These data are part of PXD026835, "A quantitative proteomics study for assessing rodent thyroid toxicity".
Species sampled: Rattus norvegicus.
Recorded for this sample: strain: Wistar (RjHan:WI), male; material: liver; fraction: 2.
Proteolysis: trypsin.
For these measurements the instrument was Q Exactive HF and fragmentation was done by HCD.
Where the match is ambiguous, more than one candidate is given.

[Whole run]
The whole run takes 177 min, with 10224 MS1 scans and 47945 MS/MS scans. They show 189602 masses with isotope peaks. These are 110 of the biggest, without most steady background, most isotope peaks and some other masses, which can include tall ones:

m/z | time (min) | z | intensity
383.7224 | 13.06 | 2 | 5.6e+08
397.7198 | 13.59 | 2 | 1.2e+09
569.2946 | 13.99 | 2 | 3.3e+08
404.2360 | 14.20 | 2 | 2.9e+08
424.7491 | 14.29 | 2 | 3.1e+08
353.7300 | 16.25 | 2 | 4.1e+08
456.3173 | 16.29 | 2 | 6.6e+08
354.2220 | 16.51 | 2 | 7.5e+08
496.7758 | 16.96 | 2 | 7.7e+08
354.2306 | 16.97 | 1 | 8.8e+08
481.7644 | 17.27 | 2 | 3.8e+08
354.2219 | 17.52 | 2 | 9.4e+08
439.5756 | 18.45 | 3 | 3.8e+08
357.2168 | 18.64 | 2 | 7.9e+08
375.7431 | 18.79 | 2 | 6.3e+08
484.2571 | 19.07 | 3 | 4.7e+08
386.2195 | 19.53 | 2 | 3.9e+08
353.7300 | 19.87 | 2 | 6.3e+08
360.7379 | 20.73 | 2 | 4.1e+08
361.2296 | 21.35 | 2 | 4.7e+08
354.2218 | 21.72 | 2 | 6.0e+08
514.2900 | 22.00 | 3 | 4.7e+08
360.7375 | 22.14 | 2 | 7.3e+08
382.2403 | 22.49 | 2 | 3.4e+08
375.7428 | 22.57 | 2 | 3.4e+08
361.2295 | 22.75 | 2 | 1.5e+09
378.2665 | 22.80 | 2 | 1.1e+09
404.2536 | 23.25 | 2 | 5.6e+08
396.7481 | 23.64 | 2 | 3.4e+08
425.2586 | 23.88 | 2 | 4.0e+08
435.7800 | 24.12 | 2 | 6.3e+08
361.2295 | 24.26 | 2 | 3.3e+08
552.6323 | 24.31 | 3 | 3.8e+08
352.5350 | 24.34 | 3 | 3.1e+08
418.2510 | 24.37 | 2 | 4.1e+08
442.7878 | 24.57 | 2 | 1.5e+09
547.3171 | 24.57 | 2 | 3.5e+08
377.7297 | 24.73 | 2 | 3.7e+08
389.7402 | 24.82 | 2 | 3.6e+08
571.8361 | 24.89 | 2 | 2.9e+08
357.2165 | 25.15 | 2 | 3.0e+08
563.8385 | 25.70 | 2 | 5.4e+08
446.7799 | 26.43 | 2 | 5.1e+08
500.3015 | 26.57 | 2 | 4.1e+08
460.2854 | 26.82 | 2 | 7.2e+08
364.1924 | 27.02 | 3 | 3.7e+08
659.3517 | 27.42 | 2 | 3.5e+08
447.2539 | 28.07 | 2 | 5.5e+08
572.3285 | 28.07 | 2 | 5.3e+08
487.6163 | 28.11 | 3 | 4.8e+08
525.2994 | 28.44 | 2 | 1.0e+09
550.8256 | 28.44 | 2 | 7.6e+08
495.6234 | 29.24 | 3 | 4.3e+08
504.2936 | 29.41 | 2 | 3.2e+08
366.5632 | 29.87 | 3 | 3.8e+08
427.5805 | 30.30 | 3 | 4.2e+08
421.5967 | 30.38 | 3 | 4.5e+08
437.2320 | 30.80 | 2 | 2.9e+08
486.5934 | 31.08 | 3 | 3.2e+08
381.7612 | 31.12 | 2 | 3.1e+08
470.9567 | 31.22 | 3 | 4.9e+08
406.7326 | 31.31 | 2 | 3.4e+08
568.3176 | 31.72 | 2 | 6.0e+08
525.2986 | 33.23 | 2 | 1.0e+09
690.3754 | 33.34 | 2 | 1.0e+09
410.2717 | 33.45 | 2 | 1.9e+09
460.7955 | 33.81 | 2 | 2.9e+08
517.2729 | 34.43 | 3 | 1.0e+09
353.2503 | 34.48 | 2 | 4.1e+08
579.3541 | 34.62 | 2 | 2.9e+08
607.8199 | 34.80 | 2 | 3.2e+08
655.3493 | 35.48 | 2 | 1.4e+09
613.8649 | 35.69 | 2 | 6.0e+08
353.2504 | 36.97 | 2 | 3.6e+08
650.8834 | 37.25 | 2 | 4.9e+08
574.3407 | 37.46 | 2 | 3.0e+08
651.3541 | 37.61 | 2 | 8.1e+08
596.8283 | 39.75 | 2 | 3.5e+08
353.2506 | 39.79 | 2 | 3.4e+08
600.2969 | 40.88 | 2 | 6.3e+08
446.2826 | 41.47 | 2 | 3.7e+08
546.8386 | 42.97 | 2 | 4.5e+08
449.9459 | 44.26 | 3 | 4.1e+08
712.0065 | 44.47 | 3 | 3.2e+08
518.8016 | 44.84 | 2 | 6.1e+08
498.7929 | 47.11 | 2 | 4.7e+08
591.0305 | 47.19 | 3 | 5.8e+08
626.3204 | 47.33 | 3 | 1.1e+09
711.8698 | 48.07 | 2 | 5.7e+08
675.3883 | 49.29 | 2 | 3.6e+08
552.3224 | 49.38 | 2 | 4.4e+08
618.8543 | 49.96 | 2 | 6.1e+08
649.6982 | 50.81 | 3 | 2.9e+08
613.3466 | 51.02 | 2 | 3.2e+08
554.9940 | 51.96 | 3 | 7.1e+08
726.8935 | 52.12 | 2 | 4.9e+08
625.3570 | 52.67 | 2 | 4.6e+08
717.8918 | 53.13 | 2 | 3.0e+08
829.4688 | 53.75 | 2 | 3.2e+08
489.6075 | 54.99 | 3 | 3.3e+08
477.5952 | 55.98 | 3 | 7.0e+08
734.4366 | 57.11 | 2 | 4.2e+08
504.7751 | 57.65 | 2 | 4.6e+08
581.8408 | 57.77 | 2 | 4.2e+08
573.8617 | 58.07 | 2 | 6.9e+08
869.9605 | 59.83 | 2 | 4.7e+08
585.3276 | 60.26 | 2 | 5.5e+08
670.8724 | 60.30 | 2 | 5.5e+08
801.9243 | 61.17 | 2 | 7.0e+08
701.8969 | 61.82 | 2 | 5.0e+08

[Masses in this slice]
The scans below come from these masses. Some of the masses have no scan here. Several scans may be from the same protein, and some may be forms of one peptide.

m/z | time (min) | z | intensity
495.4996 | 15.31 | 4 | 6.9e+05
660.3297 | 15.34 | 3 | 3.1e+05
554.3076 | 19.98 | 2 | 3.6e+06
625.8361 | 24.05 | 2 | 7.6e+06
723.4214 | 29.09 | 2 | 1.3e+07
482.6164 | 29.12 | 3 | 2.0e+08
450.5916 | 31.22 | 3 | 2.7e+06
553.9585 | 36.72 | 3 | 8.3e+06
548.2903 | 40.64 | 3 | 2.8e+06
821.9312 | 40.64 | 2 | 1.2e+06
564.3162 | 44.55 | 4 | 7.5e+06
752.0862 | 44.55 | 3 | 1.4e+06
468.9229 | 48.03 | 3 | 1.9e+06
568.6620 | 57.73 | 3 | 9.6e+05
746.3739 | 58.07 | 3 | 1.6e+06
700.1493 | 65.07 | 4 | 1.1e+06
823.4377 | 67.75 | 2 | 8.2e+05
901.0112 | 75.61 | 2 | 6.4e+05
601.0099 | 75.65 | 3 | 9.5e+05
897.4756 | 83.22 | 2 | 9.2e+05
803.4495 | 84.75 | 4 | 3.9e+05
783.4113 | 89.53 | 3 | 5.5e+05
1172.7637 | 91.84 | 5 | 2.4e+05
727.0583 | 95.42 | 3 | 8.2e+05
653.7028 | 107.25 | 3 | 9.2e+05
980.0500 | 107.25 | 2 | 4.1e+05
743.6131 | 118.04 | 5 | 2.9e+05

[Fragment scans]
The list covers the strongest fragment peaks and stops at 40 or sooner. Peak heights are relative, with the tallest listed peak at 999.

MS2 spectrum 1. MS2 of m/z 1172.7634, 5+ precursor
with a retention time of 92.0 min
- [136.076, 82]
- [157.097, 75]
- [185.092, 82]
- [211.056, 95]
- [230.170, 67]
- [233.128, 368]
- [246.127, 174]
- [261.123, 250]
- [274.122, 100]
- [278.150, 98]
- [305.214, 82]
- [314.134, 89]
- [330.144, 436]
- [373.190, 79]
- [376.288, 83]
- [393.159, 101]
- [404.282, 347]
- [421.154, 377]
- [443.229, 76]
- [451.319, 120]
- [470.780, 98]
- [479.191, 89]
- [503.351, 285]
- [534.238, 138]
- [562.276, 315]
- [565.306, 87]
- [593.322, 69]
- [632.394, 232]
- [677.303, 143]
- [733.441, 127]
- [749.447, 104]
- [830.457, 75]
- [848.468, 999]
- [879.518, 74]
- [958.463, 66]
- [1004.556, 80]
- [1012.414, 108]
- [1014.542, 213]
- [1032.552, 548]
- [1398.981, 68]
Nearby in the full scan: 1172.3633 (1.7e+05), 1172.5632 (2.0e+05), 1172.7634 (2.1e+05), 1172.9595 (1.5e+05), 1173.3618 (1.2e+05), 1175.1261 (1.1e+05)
Proposed peptides: not identified

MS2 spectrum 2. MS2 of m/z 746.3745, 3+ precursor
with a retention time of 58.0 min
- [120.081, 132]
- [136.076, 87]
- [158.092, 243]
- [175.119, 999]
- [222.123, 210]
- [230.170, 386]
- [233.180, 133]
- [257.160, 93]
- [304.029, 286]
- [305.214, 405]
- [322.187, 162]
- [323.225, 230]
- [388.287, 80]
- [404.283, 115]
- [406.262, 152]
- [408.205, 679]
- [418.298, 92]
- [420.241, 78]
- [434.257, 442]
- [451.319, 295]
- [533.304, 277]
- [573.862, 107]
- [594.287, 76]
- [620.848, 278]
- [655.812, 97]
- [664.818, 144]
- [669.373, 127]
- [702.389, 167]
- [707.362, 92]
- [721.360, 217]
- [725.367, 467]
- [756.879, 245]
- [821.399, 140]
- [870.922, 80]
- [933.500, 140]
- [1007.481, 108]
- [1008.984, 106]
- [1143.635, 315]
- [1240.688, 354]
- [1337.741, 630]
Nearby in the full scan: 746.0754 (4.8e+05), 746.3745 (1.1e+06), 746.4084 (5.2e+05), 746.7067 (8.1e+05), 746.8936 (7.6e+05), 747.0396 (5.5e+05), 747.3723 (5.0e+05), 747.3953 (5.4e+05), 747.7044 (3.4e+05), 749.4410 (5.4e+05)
Proposed peptides:
  [+304.2071]-DSEEK[+304.2071]EEQMAEFR isolated at M+1 55%
Peak identities:
| m/z | ion |
|---|---|
| 120.08 | imm F |
| 158.09 | y1-NH3 |
| 175.12 | y1 |
| 305.21 | intact tag |
| 322.19 | y2 |
| 420.24 | b1 |

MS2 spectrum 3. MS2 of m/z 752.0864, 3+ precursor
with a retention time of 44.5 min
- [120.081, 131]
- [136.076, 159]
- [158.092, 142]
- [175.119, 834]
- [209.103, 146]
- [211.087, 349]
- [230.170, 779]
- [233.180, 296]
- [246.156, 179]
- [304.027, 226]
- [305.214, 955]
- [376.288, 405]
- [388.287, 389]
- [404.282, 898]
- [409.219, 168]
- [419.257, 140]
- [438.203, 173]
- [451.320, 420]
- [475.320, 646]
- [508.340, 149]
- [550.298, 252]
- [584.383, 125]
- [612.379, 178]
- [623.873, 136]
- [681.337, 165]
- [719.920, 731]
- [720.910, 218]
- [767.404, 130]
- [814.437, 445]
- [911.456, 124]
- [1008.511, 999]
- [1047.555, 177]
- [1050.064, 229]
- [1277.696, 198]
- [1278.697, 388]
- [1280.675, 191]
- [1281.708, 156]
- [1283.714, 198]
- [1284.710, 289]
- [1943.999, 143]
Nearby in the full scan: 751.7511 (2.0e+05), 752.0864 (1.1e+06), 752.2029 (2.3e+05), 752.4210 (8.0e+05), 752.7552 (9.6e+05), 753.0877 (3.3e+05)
Proposed peptides:
  [+304.2071]-VAHSDK[+304.2071]PGSTSAVSFR 99%
Peak identities:
| m/z | ion |
|---|---|
| 120.08 | imm F |
| 158.09 | y1-NH3 |
| 175.12 | y1 |
| 209.10 | internal AH |
| 305.21 | intact tag |
| 376.29 | a1 |
| 404.28 | b1 |
| 409.22 | y3 |
| 475.32 | b2 |
| 584.38 | a3 |
| 612.38 | b3 |
| 623.87 | b6++ |
| 720.91 | y11++ |
| 767.40 | y7 |
| 814.44 | b5 |
| 911.46 | y9 |
| 1008.51 | y10 |

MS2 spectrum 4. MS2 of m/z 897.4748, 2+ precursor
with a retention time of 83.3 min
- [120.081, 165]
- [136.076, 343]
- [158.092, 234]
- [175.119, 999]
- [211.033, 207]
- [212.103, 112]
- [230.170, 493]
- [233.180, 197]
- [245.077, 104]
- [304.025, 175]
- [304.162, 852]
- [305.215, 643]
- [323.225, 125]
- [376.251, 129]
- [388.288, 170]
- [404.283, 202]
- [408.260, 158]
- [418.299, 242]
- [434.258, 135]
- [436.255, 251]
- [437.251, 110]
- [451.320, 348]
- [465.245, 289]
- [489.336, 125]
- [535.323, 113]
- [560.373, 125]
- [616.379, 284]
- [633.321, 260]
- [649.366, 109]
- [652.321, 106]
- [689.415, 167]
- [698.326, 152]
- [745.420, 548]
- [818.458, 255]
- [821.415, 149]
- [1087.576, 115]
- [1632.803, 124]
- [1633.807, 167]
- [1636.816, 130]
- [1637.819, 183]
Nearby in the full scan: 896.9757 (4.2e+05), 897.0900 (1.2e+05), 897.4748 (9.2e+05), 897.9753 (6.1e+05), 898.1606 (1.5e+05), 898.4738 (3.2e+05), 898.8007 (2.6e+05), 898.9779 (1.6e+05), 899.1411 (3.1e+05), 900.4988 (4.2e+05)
Proposed peptides:
  [+304.2071]-C[+57.0215]IENLDELQSLR 99%
Peak identities:
| m/z | ion |
|---|---|
| 158.09 | y1-NH3 |
| 175.12 | y1 |
| 305.22 | intact tag |
| 437.25 | a1 |
| 465.25 | b1 |
| 616.38 | y5 |
| 745.42 | y6 |
| 821.42 | b4 |
| 1087.58 | y9 |

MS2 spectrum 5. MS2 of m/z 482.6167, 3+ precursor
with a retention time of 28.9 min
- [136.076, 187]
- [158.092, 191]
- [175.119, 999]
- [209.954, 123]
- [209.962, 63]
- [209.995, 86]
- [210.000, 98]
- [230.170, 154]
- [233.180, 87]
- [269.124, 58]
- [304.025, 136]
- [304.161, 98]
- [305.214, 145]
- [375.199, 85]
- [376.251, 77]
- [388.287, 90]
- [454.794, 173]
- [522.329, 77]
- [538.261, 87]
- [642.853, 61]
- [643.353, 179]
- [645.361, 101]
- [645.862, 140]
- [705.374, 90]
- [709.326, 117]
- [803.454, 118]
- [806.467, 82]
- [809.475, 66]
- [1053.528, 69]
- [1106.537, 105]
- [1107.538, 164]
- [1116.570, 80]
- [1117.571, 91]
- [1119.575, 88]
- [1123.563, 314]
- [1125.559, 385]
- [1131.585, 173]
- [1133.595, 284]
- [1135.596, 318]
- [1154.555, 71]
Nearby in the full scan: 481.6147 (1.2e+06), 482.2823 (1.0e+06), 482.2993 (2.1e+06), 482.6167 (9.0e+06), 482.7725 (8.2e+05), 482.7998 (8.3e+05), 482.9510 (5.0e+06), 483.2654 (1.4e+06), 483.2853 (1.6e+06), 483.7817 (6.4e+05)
Proposed peptides:
  [+304.2071]-K[+304.2071]GNYAER 99%
Peak identities:
| m/z | ion |
|---|---|
| 136.08 | imm Y |
| 158.09 | y1-NH3 |
| 175.12 | y1 |
| 304.16 | y2 |
| 305.21 | intact tag |
| 375.20 | y3 |
| 454.79 | b3++ |
| 538.26 | y4 |
| 709.33 | y6 |

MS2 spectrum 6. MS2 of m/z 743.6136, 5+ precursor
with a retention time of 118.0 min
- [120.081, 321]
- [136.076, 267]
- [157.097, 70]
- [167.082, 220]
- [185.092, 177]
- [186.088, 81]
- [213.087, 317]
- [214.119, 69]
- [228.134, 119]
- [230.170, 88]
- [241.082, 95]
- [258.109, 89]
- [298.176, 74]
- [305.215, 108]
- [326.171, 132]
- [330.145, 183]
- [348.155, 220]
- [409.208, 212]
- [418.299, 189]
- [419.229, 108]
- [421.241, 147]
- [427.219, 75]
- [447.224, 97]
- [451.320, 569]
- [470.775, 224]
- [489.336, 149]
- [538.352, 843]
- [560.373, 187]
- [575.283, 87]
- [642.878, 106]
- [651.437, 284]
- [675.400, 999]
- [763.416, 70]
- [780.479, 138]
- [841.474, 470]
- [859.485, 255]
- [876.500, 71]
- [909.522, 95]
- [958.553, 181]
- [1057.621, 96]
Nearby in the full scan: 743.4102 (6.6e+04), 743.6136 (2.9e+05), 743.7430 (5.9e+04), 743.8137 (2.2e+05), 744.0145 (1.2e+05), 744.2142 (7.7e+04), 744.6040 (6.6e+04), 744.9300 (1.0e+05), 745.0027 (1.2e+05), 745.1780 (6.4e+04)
Proposed peptides:
  [+304.2071]-LQEK[+304.2071]LSPPYSSPQEFAQDVGRM[+15.9949]FK[+304.2071] isolated at M+3 60%
Peak identities:
| m/z | ion |
|---|---|
| 120.08 | imm F |
| 136.08 | imm Y |
| 298.18 | internal LSP |
| 305.22 | intact tag |
| 330.15 | internal PYS-H2O |
| 348.16 | internal PYS |
| 418.30 | b1 |
| 451.32 | y1 |
| 675.40 | b3 |
| 876.50 | b10++ |
| 958.55 | y5 |
| 1057.62 | y6 |

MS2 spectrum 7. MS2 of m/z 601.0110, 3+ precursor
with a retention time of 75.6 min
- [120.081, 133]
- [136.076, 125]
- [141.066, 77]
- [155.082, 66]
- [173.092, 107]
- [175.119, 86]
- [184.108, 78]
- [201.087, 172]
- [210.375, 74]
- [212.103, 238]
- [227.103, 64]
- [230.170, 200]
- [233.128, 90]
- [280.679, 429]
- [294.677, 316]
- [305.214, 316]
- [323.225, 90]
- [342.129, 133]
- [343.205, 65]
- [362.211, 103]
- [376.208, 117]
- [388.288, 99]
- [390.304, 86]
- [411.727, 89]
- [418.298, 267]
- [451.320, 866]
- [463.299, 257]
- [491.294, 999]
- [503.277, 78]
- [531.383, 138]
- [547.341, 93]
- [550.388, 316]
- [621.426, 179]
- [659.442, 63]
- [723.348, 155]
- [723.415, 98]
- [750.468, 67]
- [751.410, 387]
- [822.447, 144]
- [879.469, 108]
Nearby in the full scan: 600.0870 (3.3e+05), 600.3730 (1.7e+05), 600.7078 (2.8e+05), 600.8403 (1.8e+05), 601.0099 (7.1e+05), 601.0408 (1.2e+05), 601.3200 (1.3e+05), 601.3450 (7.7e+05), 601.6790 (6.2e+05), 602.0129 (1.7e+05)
Proposed peptides:
  [+304.2071]-WPYAGTAEAVK[+304.2071] 99%
Peak identities:
| m/z | ion |
|---|---|
| 136.08 | imm Y |
| 155.08 | internal TA-H2O |
| 173.09 | internal TA |
| 201.09 | internal AE |
| 305.21 | intact tag |
| 451.32 | y1 |
| 463.30 | a1 |
| 491.29 | b1 |
| 550.39 | y2 |
| 621.43 | y3 |
| 723.42 | a3 |
| 750.47 | y4 |
| 751.41 | b3 |
| 822.45 | b4 |
| 879.47 | b5 |

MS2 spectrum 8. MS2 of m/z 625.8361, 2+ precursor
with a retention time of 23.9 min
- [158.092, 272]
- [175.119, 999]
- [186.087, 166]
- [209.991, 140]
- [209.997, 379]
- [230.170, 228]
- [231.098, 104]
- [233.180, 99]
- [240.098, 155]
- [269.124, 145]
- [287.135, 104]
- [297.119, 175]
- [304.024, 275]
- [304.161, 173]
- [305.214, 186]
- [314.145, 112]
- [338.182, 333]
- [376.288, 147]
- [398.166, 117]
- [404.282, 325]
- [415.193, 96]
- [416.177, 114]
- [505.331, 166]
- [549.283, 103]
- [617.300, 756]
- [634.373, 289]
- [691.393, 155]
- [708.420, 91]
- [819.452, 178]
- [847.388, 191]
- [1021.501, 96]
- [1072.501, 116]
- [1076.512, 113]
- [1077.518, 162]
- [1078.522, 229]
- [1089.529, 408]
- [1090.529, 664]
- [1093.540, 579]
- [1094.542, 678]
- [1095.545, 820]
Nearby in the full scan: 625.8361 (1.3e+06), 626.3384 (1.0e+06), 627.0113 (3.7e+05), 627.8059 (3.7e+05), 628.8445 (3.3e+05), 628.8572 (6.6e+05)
Proposed peptides:
  [+304.2071]-VTEGQQER 99%
Peak identities:
| m/z | ion |
|---|---|
| 158.09 | y1-NH3 |
| 175.12 | y1 |
| 287.14 | y2-NH3 |
| 304.16 | y2 |
| 305.21 | intact tag |
| 314.15 | internal GQQ |
| 376.29 | a1 |
| 404.28 | b1 |
| 415.19 | y3-NH3 |
| 416.18 | internal TEGQ |
| 505.33 | b2 |
| 617.30 | y5 |
| 634.37 | b3 |
| 691.39 | b4 |
| 819.45 | b5 |
| 847.39 | y7 |

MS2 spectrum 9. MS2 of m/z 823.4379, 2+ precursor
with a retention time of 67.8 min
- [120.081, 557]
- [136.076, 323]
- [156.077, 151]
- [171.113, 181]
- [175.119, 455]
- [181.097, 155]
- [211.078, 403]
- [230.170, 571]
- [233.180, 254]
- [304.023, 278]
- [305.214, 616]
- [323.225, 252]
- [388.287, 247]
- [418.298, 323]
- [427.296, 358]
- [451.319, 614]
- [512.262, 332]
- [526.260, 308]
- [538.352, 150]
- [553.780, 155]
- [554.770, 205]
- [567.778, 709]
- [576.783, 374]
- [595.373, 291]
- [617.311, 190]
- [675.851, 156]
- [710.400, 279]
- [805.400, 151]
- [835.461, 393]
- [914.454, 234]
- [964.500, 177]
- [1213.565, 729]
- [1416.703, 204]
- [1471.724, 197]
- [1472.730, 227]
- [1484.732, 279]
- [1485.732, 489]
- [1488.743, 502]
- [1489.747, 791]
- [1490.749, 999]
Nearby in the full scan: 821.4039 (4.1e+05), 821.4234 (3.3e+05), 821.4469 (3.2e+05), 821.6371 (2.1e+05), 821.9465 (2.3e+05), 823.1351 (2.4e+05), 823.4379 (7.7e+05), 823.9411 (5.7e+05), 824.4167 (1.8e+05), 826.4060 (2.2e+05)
Proposed peptides: not identified

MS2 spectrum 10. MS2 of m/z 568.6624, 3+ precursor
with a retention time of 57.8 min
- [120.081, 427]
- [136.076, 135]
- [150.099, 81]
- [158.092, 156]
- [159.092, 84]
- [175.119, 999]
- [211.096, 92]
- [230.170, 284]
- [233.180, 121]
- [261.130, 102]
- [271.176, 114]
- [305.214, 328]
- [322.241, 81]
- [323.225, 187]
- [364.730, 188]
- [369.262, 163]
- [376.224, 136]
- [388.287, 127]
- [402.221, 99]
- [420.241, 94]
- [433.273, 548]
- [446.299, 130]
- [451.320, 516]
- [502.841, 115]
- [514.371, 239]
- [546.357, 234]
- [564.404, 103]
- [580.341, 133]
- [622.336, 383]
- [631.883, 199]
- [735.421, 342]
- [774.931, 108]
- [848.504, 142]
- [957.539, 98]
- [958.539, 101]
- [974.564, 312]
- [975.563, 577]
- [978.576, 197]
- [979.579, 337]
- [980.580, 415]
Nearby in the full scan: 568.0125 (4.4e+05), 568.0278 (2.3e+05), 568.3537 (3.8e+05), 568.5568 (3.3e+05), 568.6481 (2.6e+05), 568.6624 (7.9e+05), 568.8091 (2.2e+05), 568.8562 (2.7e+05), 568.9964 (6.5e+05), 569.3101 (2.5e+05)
Proposed peptides:
  [+304.2071]-QLVESDINGLRR 65%
Peak identities:
| m/z | ion |
|---|---|
| 158.09 | y1-NH3 |
| 175.12 | y1 |
| 305.21 | intact tag |
| 364.73 | y6++ |
| 433.27 | b1 |
| 546.36 | b2 |

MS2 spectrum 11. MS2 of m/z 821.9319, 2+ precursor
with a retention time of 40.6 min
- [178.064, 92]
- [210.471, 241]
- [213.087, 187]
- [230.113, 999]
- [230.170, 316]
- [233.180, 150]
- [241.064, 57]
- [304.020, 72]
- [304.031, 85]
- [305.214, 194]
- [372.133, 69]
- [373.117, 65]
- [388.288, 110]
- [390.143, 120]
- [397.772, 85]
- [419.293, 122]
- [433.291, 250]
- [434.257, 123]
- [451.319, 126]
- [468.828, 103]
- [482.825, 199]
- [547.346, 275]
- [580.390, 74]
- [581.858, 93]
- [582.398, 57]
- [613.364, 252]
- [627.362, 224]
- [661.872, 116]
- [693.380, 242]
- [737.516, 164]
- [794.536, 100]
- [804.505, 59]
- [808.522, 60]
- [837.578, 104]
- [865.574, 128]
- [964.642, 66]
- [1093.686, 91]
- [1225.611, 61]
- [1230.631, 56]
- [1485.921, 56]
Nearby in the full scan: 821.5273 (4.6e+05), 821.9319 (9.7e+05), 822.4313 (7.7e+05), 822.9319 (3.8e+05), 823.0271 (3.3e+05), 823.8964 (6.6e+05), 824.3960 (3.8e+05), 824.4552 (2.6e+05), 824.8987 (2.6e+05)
Proposed peptides:
  [+304.2071]-K[+304.2071]GAVEC[+57.0215]C[+57.0215]PN 99%
Peak identities:
| m/z | ion |
|---|---|
| 213.09 | y2-NH3 |
| 230.11 | y2 |
| 305.21 | intact tag |
| 372.13 | y3-H2O |
| 373.12 | y3-NH3 |
| 390.14 | y3 |
| 482.83 | b4++ |
| 547.35 | b5++ |
| 627.36 | b6++ |
| 737.52 | b1 |
| 794.54 | b2 |
| 837.58 | a3 |
| 865.57 | b3 |
| 964.64 | b4 |
| 1093.69 | b5 |

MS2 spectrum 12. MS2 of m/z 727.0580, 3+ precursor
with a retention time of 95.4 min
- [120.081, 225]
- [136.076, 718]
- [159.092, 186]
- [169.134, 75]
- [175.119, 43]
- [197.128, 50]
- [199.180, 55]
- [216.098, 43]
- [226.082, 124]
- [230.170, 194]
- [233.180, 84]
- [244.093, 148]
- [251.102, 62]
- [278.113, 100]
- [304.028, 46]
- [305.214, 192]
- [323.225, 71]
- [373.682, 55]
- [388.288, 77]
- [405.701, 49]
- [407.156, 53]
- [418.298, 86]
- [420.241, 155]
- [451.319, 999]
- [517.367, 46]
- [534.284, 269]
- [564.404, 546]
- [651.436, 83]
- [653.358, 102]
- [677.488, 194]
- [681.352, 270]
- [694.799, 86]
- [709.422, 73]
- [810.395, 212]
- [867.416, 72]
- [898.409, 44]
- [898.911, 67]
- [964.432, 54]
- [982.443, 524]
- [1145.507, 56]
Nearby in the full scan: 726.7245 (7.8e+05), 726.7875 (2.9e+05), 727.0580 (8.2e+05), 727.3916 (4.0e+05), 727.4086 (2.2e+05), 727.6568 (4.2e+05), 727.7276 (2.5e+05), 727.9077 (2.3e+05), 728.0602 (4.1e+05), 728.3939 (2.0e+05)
Proposed peptides:
  [+304.2071]-DNFEGDYNELLLK[+304.2071] isolated at M+1 99%
Peak identities:
| m/z | ion |
|---|---|
| 120.08 | imm F |
| 136.08 | imm Y |
| 216.10 | internal NE-CO |
| 226.08 | internal NE-H2O |
| 244.09 | internal NE |
| 278.11 | internal YN |
| 305.21 | intact tag |
| 407.16 | internal YNE |
| 420.24 | b1 |
| 451.32 | y1 |
| 534.28 | b2 |
| 564.40 | y2 |
| 653.36 | a3 |
| 677.49 | y3 |
| 681.35 | b3 |
| 810.40 | b4 |
| 867.42 | b5 |
| 964.43 | b6-H2O |
| 982.44 | b6 |
| 1145.51 | b7 |

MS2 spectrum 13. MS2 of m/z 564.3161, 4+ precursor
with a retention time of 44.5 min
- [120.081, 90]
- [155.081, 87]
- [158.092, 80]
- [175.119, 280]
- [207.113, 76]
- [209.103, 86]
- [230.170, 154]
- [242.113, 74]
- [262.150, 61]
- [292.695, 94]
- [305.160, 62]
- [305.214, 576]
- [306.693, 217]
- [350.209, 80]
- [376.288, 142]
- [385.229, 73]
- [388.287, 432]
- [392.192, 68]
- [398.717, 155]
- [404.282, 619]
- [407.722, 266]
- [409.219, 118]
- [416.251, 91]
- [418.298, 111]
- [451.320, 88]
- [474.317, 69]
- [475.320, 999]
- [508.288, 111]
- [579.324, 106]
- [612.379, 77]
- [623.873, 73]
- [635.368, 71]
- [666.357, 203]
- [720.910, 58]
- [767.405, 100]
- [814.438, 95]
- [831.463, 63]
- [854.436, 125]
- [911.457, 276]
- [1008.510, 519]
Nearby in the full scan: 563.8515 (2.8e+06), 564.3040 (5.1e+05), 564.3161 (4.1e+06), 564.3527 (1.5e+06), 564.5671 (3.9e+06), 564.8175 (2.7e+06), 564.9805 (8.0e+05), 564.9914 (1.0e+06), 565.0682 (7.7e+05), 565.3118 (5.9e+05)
Same neutral mass as scan 3, in a different charge state and at about the same time. Shared peaks include scan 3's b5, b6++, y1, y3, y7, y9, y10 and y11++.
Proposed peptides:
  [+304.2071]-VAHSDK[+304.2071]PGSTSAVSFR 99%
Peak identities:
| m/z | ion |
|---|---|
| 120.08 | imm F |
| 155.08 | internal PG |
| 158.09 | y1-NH3 |
| 175.12 | y1 |
| 209.10 | internal AH |
| 242.11 | internal PGS |
| 305.16 | y2-NH3 |
| 305.21 | intact tag |
| 306.69 | b3++ |
| 350.21 | b4++ |
| 376.29 | a1 |
| 392.19 | y3-NH3 |
| 398.72 | b5-H2O++ |
| 404.28 | b1 |
| 407.72 | b5++ |
| 409.22 | y3 |
| 416.25 | b6+++ |
| 475.32 | b2 |
| 508.29 | y4 |
| 579.32 | y5 |
| 612.38 | b3 |
| 623.87 | b6++ |
| 635.37 | internal SDK[+304.2071] |
| 666.36 | y6 |
| 720.91 | y11++ |
| 767.41 | y7 |
| 814.44 | b5 |
| 854.44 | y8 |
| 911.46 | y9 |
| 1008.51 | y10 |

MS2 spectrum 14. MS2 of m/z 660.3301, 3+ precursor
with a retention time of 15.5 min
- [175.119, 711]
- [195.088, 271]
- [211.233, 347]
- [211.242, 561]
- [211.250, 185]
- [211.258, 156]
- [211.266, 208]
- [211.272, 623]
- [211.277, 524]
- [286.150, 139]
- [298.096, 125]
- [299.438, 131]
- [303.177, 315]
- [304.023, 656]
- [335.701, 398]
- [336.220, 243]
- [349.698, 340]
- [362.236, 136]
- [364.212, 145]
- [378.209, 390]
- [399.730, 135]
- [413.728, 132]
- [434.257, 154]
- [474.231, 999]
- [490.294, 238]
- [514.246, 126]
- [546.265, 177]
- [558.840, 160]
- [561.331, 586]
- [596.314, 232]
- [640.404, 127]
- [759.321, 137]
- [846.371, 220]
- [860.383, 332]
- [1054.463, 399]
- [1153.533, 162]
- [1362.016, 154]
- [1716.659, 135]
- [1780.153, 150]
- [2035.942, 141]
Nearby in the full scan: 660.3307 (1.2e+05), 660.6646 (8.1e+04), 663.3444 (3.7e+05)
Proposed peptides:
  [+304.2071]-GQAHGAVGHGEQGGEQR 99%
Peak identities:
| m/z | ion |
|---|---|
| 175.12 | y1 |
| 286.15 | y2-NH3 |
| 303.18 | y2 |
| 349.70 | b4++ |
| 362.24 | b1 |
| 378.21 | b5++ |
| 413.73 | b6++ |
| 490.29 | b2 |
| 546.27 | y5 |
| 561.33 | b3 |
| 860.38 | y8 |
| 1054.46 | y10 |
| 1153.53 | y11 |

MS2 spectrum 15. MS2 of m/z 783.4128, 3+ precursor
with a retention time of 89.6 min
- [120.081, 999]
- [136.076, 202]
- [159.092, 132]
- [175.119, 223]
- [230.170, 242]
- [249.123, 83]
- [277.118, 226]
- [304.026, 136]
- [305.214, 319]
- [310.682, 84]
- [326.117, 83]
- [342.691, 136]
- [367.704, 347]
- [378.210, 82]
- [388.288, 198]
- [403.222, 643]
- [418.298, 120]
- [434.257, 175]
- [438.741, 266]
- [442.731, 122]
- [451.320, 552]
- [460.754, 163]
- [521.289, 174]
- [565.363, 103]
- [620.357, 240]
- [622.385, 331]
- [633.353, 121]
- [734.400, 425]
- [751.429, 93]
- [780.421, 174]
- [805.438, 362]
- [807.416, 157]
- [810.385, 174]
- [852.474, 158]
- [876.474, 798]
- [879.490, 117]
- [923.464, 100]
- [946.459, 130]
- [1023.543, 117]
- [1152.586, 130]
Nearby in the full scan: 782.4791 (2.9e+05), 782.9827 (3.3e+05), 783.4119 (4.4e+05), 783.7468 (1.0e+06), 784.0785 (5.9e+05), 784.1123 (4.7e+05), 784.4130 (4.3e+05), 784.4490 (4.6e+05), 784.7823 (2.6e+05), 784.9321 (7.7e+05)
Proposed peptides:
  [+304.2071]-HNQAEWVALNYVPFAER 65%
Peak identities:
| m/z | ion |
|---|---|
| 120.08 | imm F |
| 136.08 | imm Y |
| 159.09 | imm W |
| 175.12 | y1 |
| 305.21 | intact tag |
| 342.69 | b3++ |
| 378.21 | b4++ |
| 442.73 | b5++ |
| 1152.59 | b7-NH3 |

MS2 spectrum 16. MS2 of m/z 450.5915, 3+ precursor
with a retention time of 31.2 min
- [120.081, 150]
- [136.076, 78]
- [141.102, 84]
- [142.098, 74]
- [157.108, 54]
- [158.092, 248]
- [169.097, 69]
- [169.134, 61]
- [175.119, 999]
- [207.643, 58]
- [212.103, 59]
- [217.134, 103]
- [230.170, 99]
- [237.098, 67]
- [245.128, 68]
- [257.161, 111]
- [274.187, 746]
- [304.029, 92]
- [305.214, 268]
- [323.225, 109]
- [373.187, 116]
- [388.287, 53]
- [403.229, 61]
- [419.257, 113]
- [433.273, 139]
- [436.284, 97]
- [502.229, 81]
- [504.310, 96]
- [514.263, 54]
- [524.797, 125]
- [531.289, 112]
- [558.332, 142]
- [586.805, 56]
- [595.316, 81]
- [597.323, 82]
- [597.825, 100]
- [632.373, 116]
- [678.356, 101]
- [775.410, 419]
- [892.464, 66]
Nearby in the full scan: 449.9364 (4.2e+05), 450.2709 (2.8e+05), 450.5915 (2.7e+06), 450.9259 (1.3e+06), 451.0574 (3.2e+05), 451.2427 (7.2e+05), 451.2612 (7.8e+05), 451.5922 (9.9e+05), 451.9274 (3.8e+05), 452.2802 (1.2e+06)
Proposed peptides:
  [+304.2071]-NRPFQEVR 99%
Peak identities:
| m/z | ion |
|---|---|
| 120.08 | imm F |
| 157.11 | y1-H2O |
| 158.09 | y1-NH3 |
| 175.12 | y1 |
| 217.13 | internal PF-CO |
| 245.13 | internal PF |
| 257.16 | y2-NH3 |
| 274.19 | y2 |
| 305.21 | intact tag |
| 373.19 | internal PFQ |
| 403.23 | y3 |
| 419.26 | b1 |
| 502.23 | internal PFQE |
| 514.26 | y4-NH3 |
| 531.29 | y4 |
| 558.33 | b2-NH3 |
| 678.36 | y5 |
| 775.41 | y6 |

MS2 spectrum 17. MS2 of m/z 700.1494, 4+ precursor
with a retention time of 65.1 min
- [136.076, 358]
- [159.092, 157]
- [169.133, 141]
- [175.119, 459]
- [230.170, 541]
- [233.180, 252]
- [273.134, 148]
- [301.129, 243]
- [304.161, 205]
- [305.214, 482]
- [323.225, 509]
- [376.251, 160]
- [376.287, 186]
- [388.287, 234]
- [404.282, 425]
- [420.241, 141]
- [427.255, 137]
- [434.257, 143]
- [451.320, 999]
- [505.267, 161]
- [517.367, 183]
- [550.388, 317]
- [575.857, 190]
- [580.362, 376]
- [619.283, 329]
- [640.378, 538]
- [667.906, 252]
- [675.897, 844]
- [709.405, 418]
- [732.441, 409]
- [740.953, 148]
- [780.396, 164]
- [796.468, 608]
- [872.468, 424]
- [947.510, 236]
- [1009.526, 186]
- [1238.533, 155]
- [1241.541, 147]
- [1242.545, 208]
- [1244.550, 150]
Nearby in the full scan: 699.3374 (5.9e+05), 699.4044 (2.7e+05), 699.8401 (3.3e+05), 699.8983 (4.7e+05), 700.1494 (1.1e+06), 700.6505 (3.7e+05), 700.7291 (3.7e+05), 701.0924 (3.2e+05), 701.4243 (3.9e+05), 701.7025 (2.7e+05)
Proposed peptides: unknown

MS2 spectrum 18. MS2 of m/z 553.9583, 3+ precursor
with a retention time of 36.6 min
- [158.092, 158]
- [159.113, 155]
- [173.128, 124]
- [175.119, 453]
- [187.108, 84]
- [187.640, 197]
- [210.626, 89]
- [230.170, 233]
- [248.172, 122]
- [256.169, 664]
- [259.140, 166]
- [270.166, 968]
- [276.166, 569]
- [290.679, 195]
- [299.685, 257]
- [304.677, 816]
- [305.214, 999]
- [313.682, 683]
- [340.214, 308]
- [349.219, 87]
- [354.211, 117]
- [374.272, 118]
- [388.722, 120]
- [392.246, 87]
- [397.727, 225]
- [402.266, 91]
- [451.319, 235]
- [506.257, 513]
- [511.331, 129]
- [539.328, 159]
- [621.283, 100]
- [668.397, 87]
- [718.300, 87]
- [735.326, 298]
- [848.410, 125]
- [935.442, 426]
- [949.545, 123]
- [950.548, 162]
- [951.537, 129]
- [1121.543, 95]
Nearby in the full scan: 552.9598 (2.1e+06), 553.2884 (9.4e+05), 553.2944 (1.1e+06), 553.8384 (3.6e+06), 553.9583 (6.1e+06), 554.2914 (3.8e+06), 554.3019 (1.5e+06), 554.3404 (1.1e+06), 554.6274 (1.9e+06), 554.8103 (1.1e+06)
Proposed peptides:
  [+304.2071]-PHSVSLNDTETR 99%
Peak identities:
| m/z | ion |
|---|---|
| 158.09 | y1-NH3 |
| 159.11 | internal SV-CO |
| 175.12 | y1 |
| 187.11 | internal SV |
| 259.14 | y2-NH3 |
| 270.17 | b2++ |
| 276.17 | y2 |
| 304.68 | b3-H2O++ |
| 305.21 | intact tag |
| 313.68 | b3++ |
| 354.21 | b4-H2O++ |
| 374.27 | a1 |
| 397.73 | b5-H2O++ |
| 402.27 | b1 |
| 506.26 | y4 |
| 511.33 | a2 |
| 539.33 | b2 |
| 621.28 | y5 |
| 718.30 | y6-NH3 |
| 735.33 | y6 |
| 848.41 | y7 |
| 935.44 | y8 |
| 1121.54 | y10 |

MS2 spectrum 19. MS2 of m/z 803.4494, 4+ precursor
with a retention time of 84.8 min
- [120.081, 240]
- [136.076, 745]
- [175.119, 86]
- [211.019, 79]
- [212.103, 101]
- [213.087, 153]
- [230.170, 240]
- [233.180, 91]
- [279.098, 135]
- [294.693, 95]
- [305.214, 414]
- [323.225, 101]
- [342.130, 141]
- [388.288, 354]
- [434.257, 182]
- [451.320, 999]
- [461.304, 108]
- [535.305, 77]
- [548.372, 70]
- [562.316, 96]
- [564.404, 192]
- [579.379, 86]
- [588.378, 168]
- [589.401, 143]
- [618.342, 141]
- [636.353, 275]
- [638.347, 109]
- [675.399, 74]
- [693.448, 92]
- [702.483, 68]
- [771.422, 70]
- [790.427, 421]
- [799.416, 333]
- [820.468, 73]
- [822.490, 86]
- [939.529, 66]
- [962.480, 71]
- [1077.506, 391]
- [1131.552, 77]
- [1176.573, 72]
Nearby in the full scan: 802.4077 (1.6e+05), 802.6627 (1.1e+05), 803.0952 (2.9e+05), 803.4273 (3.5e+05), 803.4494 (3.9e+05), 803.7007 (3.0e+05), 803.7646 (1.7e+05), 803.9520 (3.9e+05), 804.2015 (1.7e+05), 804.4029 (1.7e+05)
Proposed peptides:
  [+304.2071]-ETTYYDVLGVK[+304.2071]PNATQEELK[+304.2071] 99%
Peak identities:
| m/z | ion |
|---|---|
| 136.08 | imm Y |
| 212.10 | internal PN |
| 279.10 | internal YD |
| 305.21 | intact tag |
| 434.26 | b1 |
| 451.32 | y1 |
| 535.31 | b2 |
| 564.40 | y2 |
| 589.40 | internal GVK[+304.2071] |
| 618.34 | b3-H2O |
| 636.35 | b3 |
| 693.45 | y3 |
| 702.48 | internal LGVK[+304.2071] |
| 771.42 | a4 |
| 799.42 | b4 |
| 822.49 | y4 |
| 939.53 | b11++ |
| 962.48 | b5 |
| 1077.51 | b6 |
| 1176.57 | b7 |

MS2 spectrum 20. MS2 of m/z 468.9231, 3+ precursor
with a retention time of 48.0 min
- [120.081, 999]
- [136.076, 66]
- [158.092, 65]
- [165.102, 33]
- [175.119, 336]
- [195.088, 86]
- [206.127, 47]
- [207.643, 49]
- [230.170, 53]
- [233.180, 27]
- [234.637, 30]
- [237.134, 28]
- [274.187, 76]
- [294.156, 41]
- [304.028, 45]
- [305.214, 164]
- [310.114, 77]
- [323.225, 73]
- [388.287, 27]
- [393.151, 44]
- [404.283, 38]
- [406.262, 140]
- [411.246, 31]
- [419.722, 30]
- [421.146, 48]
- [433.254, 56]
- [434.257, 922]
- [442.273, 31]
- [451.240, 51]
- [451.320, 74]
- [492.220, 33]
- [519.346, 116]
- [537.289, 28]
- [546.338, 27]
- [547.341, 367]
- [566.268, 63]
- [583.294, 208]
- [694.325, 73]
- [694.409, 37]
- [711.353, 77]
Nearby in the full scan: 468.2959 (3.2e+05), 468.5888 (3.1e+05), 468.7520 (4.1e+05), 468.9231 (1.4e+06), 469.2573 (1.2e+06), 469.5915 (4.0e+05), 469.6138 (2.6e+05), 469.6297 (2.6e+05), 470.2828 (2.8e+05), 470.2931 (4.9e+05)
Proposed peptides:
  [+304.2071]-EIFQN[+0.9840]GHVR 99%
Peak identities:
| m/z | ion |
|---|---|
| 120.08 | imm F |
| 158.09 | y1-NH3 |
| 175.12 | y1 |
| 195.09 | internal GH |
| 206.13 | y3++ |
| 234.64 | y4++ |
| 237.13 | internal HV |
| 274.19 | y2 |
| 294.16 | internal GHV |
| 305.21 | intact tag |
| 310.11 | internal N[+0.9840]GH |
| 406.26 | a1 |
| 411.25 | y3 |
| 434.26 | b1 |
| 451.24 | y4-NH3 |
| 519.35 | a2 |
| 547.34 | b2 |
| 566.27 | y5-NH3 |
| 583.29 | y5 |
| 694.33 | y6-NH3 |
| 694.41 | b3 |
| 711.35 | y6 |

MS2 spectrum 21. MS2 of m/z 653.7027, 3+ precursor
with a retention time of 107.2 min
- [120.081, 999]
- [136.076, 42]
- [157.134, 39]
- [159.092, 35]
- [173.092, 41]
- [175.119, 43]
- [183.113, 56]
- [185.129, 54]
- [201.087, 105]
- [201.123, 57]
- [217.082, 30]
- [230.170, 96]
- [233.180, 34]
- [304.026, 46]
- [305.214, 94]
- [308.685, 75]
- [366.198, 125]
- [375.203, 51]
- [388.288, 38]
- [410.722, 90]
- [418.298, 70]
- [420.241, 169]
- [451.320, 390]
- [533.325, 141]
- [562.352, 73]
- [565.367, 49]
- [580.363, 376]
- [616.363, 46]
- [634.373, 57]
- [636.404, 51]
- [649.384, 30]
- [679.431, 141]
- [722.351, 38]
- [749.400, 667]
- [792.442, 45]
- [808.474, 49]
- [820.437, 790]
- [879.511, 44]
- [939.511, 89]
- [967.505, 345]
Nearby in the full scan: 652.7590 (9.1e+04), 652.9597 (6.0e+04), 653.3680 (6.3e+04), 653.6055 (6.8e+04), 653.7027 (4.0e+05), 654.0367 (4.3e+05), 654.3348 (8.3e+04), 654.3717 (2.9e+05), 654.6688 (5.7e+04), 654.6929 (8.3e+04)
Proposed peptides:
  [+304.2071]-DLTDAFLAEVEK[+304.2071] 99%
Peak identities:
| m/z | ion |
|---|---|
| 120.08 | imm F |
| 157.13 | internal LA-CO |
| 173.09 | internal AE-CO |
| 185.13 | internal LA |
| 201.09 | internal AE |
| 217.08 | internal TD |
| 305.21 | intact tag |
| 420.24 | b1 |
| 451.32 | y1 |
| 533.33 | b2 |
| 562.35 | y2-H2O |
| 580.36 | y2 |
| 616.36 | b3-H2O |
| 634.37 | b3 |
| 679.43 | y3 |
| 749.40 | b4 |
| 792.44 | a5 |
| 808.47 | y4 |
| 820.44 | b5 |
| 879.51 | y5 |
| 939.51 | a6 |
| 967.51 | b6 |

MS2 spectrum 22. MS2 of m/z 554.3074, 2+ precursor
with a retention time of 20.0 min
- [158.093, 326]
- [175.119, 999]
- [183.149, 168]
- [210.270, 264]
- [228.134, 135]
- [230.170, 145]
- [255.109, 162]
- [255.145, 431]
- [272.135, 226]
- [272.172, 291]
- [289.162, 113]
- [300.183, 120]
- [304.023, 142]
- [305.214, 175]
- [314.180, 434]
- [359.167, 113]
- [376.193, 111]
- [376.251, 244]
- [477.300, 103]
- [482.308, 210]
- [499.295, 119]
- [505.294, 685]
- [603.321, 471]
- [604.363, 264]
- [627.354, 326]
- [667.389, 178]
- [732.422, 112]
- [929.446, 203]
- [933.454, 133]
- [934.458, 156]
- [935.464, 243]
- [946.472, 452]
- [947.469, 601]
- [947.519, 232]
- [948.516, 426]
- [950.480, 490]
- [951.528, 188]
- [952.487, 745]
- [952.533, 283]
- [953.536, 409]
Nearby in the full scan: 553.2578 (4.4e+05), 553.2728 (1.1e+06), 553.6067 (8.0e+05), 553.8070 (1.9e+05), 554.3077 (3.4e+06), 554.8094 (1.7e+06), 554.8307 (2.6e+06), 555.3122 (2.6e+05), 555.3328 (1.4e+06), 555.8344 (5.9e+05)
Proposed peptides:
  [+304.2071]-AEVQSNR 99%
Peak identities:
| m/z | ion |
|---|---|
| 158.09 | y1-NH3 |
| 175.12 | y1 |
| 272.14 | y2-NH3 |
| 289.16 | y2 |
| 305.21 | intact tag |
| 359.17 | y3-NH3 |
| 376.19 | y3 |
| 376.25 | b1 |
| 477.30 | a2 |
| 505.29 | b2 |
| 603.32 | y5 |
| 604.36 | b3 |
| 732.42 | b4 |

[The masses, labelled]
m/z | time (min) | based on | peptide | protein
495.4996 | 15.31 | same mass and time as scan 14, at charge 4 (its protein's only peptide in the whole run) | [+304.2071]-GQAHGAVGHGEQGGEQR | Naa10 (rests on one peptide)
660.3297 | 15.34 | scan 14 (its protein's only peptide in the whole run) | [+304.2071]-GQAHGAVGHGEQGGEQR | Naa10 (rests on one peptide)
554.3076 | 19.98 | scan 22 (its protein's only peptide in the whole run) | [+304.2071]-AEVQSNR | Stat5a (or a close relative) (rests on one peptide)
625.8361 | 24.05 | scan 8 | [+304.2071]-VTEGQQER | Trim28
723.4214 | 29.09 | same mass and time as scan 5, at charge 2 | [+304.2071]-K[+304.2071]GNYAER | Core Histone H2A/H2B/H3 domain-containing protein (A0ABK0LRD2) (or a close relative)
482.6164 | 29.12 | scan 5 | [+304.2071]-K[+304.2071]GNYAER | Core Histone H2A/H2B/H3 domain-containing protein (A0ABK0LRD2) (or a close relative)
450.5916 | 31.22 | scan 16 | [+304.2071]-NRPFQEVR | Rtp4
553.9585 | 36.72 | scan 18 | [+304.2071]-PHSVSLNDTETR | Vapa
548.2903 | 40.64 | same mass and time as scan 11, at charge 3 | [+304.2071]-K[+304.2071]GAVEC[+57.0215]C[+57.0215]PN | Dnaja1
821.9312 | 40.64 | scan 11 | [+304.2071]-K[+304.2071]GAVEC[+57.0215]C[+57.0215]PN | Dnaja1
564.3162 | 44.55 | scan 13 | [+304.2071]-VAHSDK[+304.2071]PGSTSAVSFR | Vapa
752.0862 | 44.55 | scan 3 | [+304.2071]-VAHSDK[+304.2071]PGSTSAVSFR | Vapa
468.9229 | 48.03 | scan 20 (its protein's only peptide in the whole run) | [+304.2071]-EIFQN[+0.9840]GHVR | Tdo2 (rests on one peptide)
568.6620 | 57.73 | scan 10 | [+304.2071]-QLVESDINGLRR (uncertain) | -
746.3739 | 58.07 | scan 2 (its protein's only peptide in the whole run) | [+304.2071]-DSEEK[+304.2071]EEQMAEFR isolated at M+1 (uncertain) | Tdo2, if the peptide is right (rests on one peptide)
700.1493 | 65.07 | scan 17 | unknown | -
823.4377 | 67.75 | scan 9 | unknown | -
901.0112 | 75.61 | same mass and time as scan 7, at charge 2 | [+304.2071]-WPYAGTAEAVK[+304.2071] | ES1 protein homolog, mitochondrial (P56571)
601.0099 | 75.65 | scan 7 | [+304.2071]-WPYAGTAEAVK[+304.2071] | ES1 protein homolog, mitochondrial (P56571)
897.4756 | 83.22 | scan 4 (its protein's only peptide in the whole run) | [+304.2071]-C[+57.0215]IENLDELQSLR | Ppp1r7 (rests on one peptide)
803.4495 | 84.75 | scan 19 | [+304.2071]-ETTYYDVLGVK[+304.2071]PNATQEELK[+304.2071] | Dnaja1
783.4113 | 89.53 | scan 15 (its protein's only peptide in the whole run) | [+304.2071]-HNQAEWVALNYVPFAER (uncertain) | Mon2, if the peptide is right (rests on one peptide)
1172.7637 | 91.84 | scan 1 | unknown | -
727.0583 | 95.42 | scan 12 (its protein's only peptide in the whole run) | [+304.2071]-DNFEGDYNELLLK[+304.2071] isolated at M+1 | Tdo2 (rests on one peptide)
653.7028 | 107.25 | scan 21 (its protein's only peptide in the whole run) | [+304.2071]-DLTDAFLAEVEK[+304.2071] | Cyp2d4 (rests on one peptide)
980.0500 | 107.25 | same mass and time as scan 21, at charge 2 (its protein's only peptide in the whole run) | [+304.2071]-DLTDAFLAEVEK[+304.2071] | Cyp2d4 (rests on one peptide)
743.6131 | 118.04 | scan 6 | [+304.2071]-LQEK[+304.2071]LSPPYSSPQEFAQDVGRM[+15.9949]FK[+304.2071] isolated at M+3 (uncertain) | Trim28, if the peptide is right

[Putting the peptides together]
- Scans 3, 13 and 18: 2 peptides of Vesicle-associated membrane protein-associated protein A (Vapa, Q9Z270). These scans cover residues 162-173 and 206-221 of its 249 residues.
- Scans 11 and 19: 2 peptides of DnaJ homolog subfamily A member 1 (Dnaja1, P63036). These scans cover residues 4-23 and 144-152 of its 397 residues.
- Scans 12 and 20: 2 peptides of Tryptophan 2,3-dioxygenase (Tdo2, P21643). These scans cover residues 95-103 and 182-194 of its 406 residues. Scan 2 may belong here too.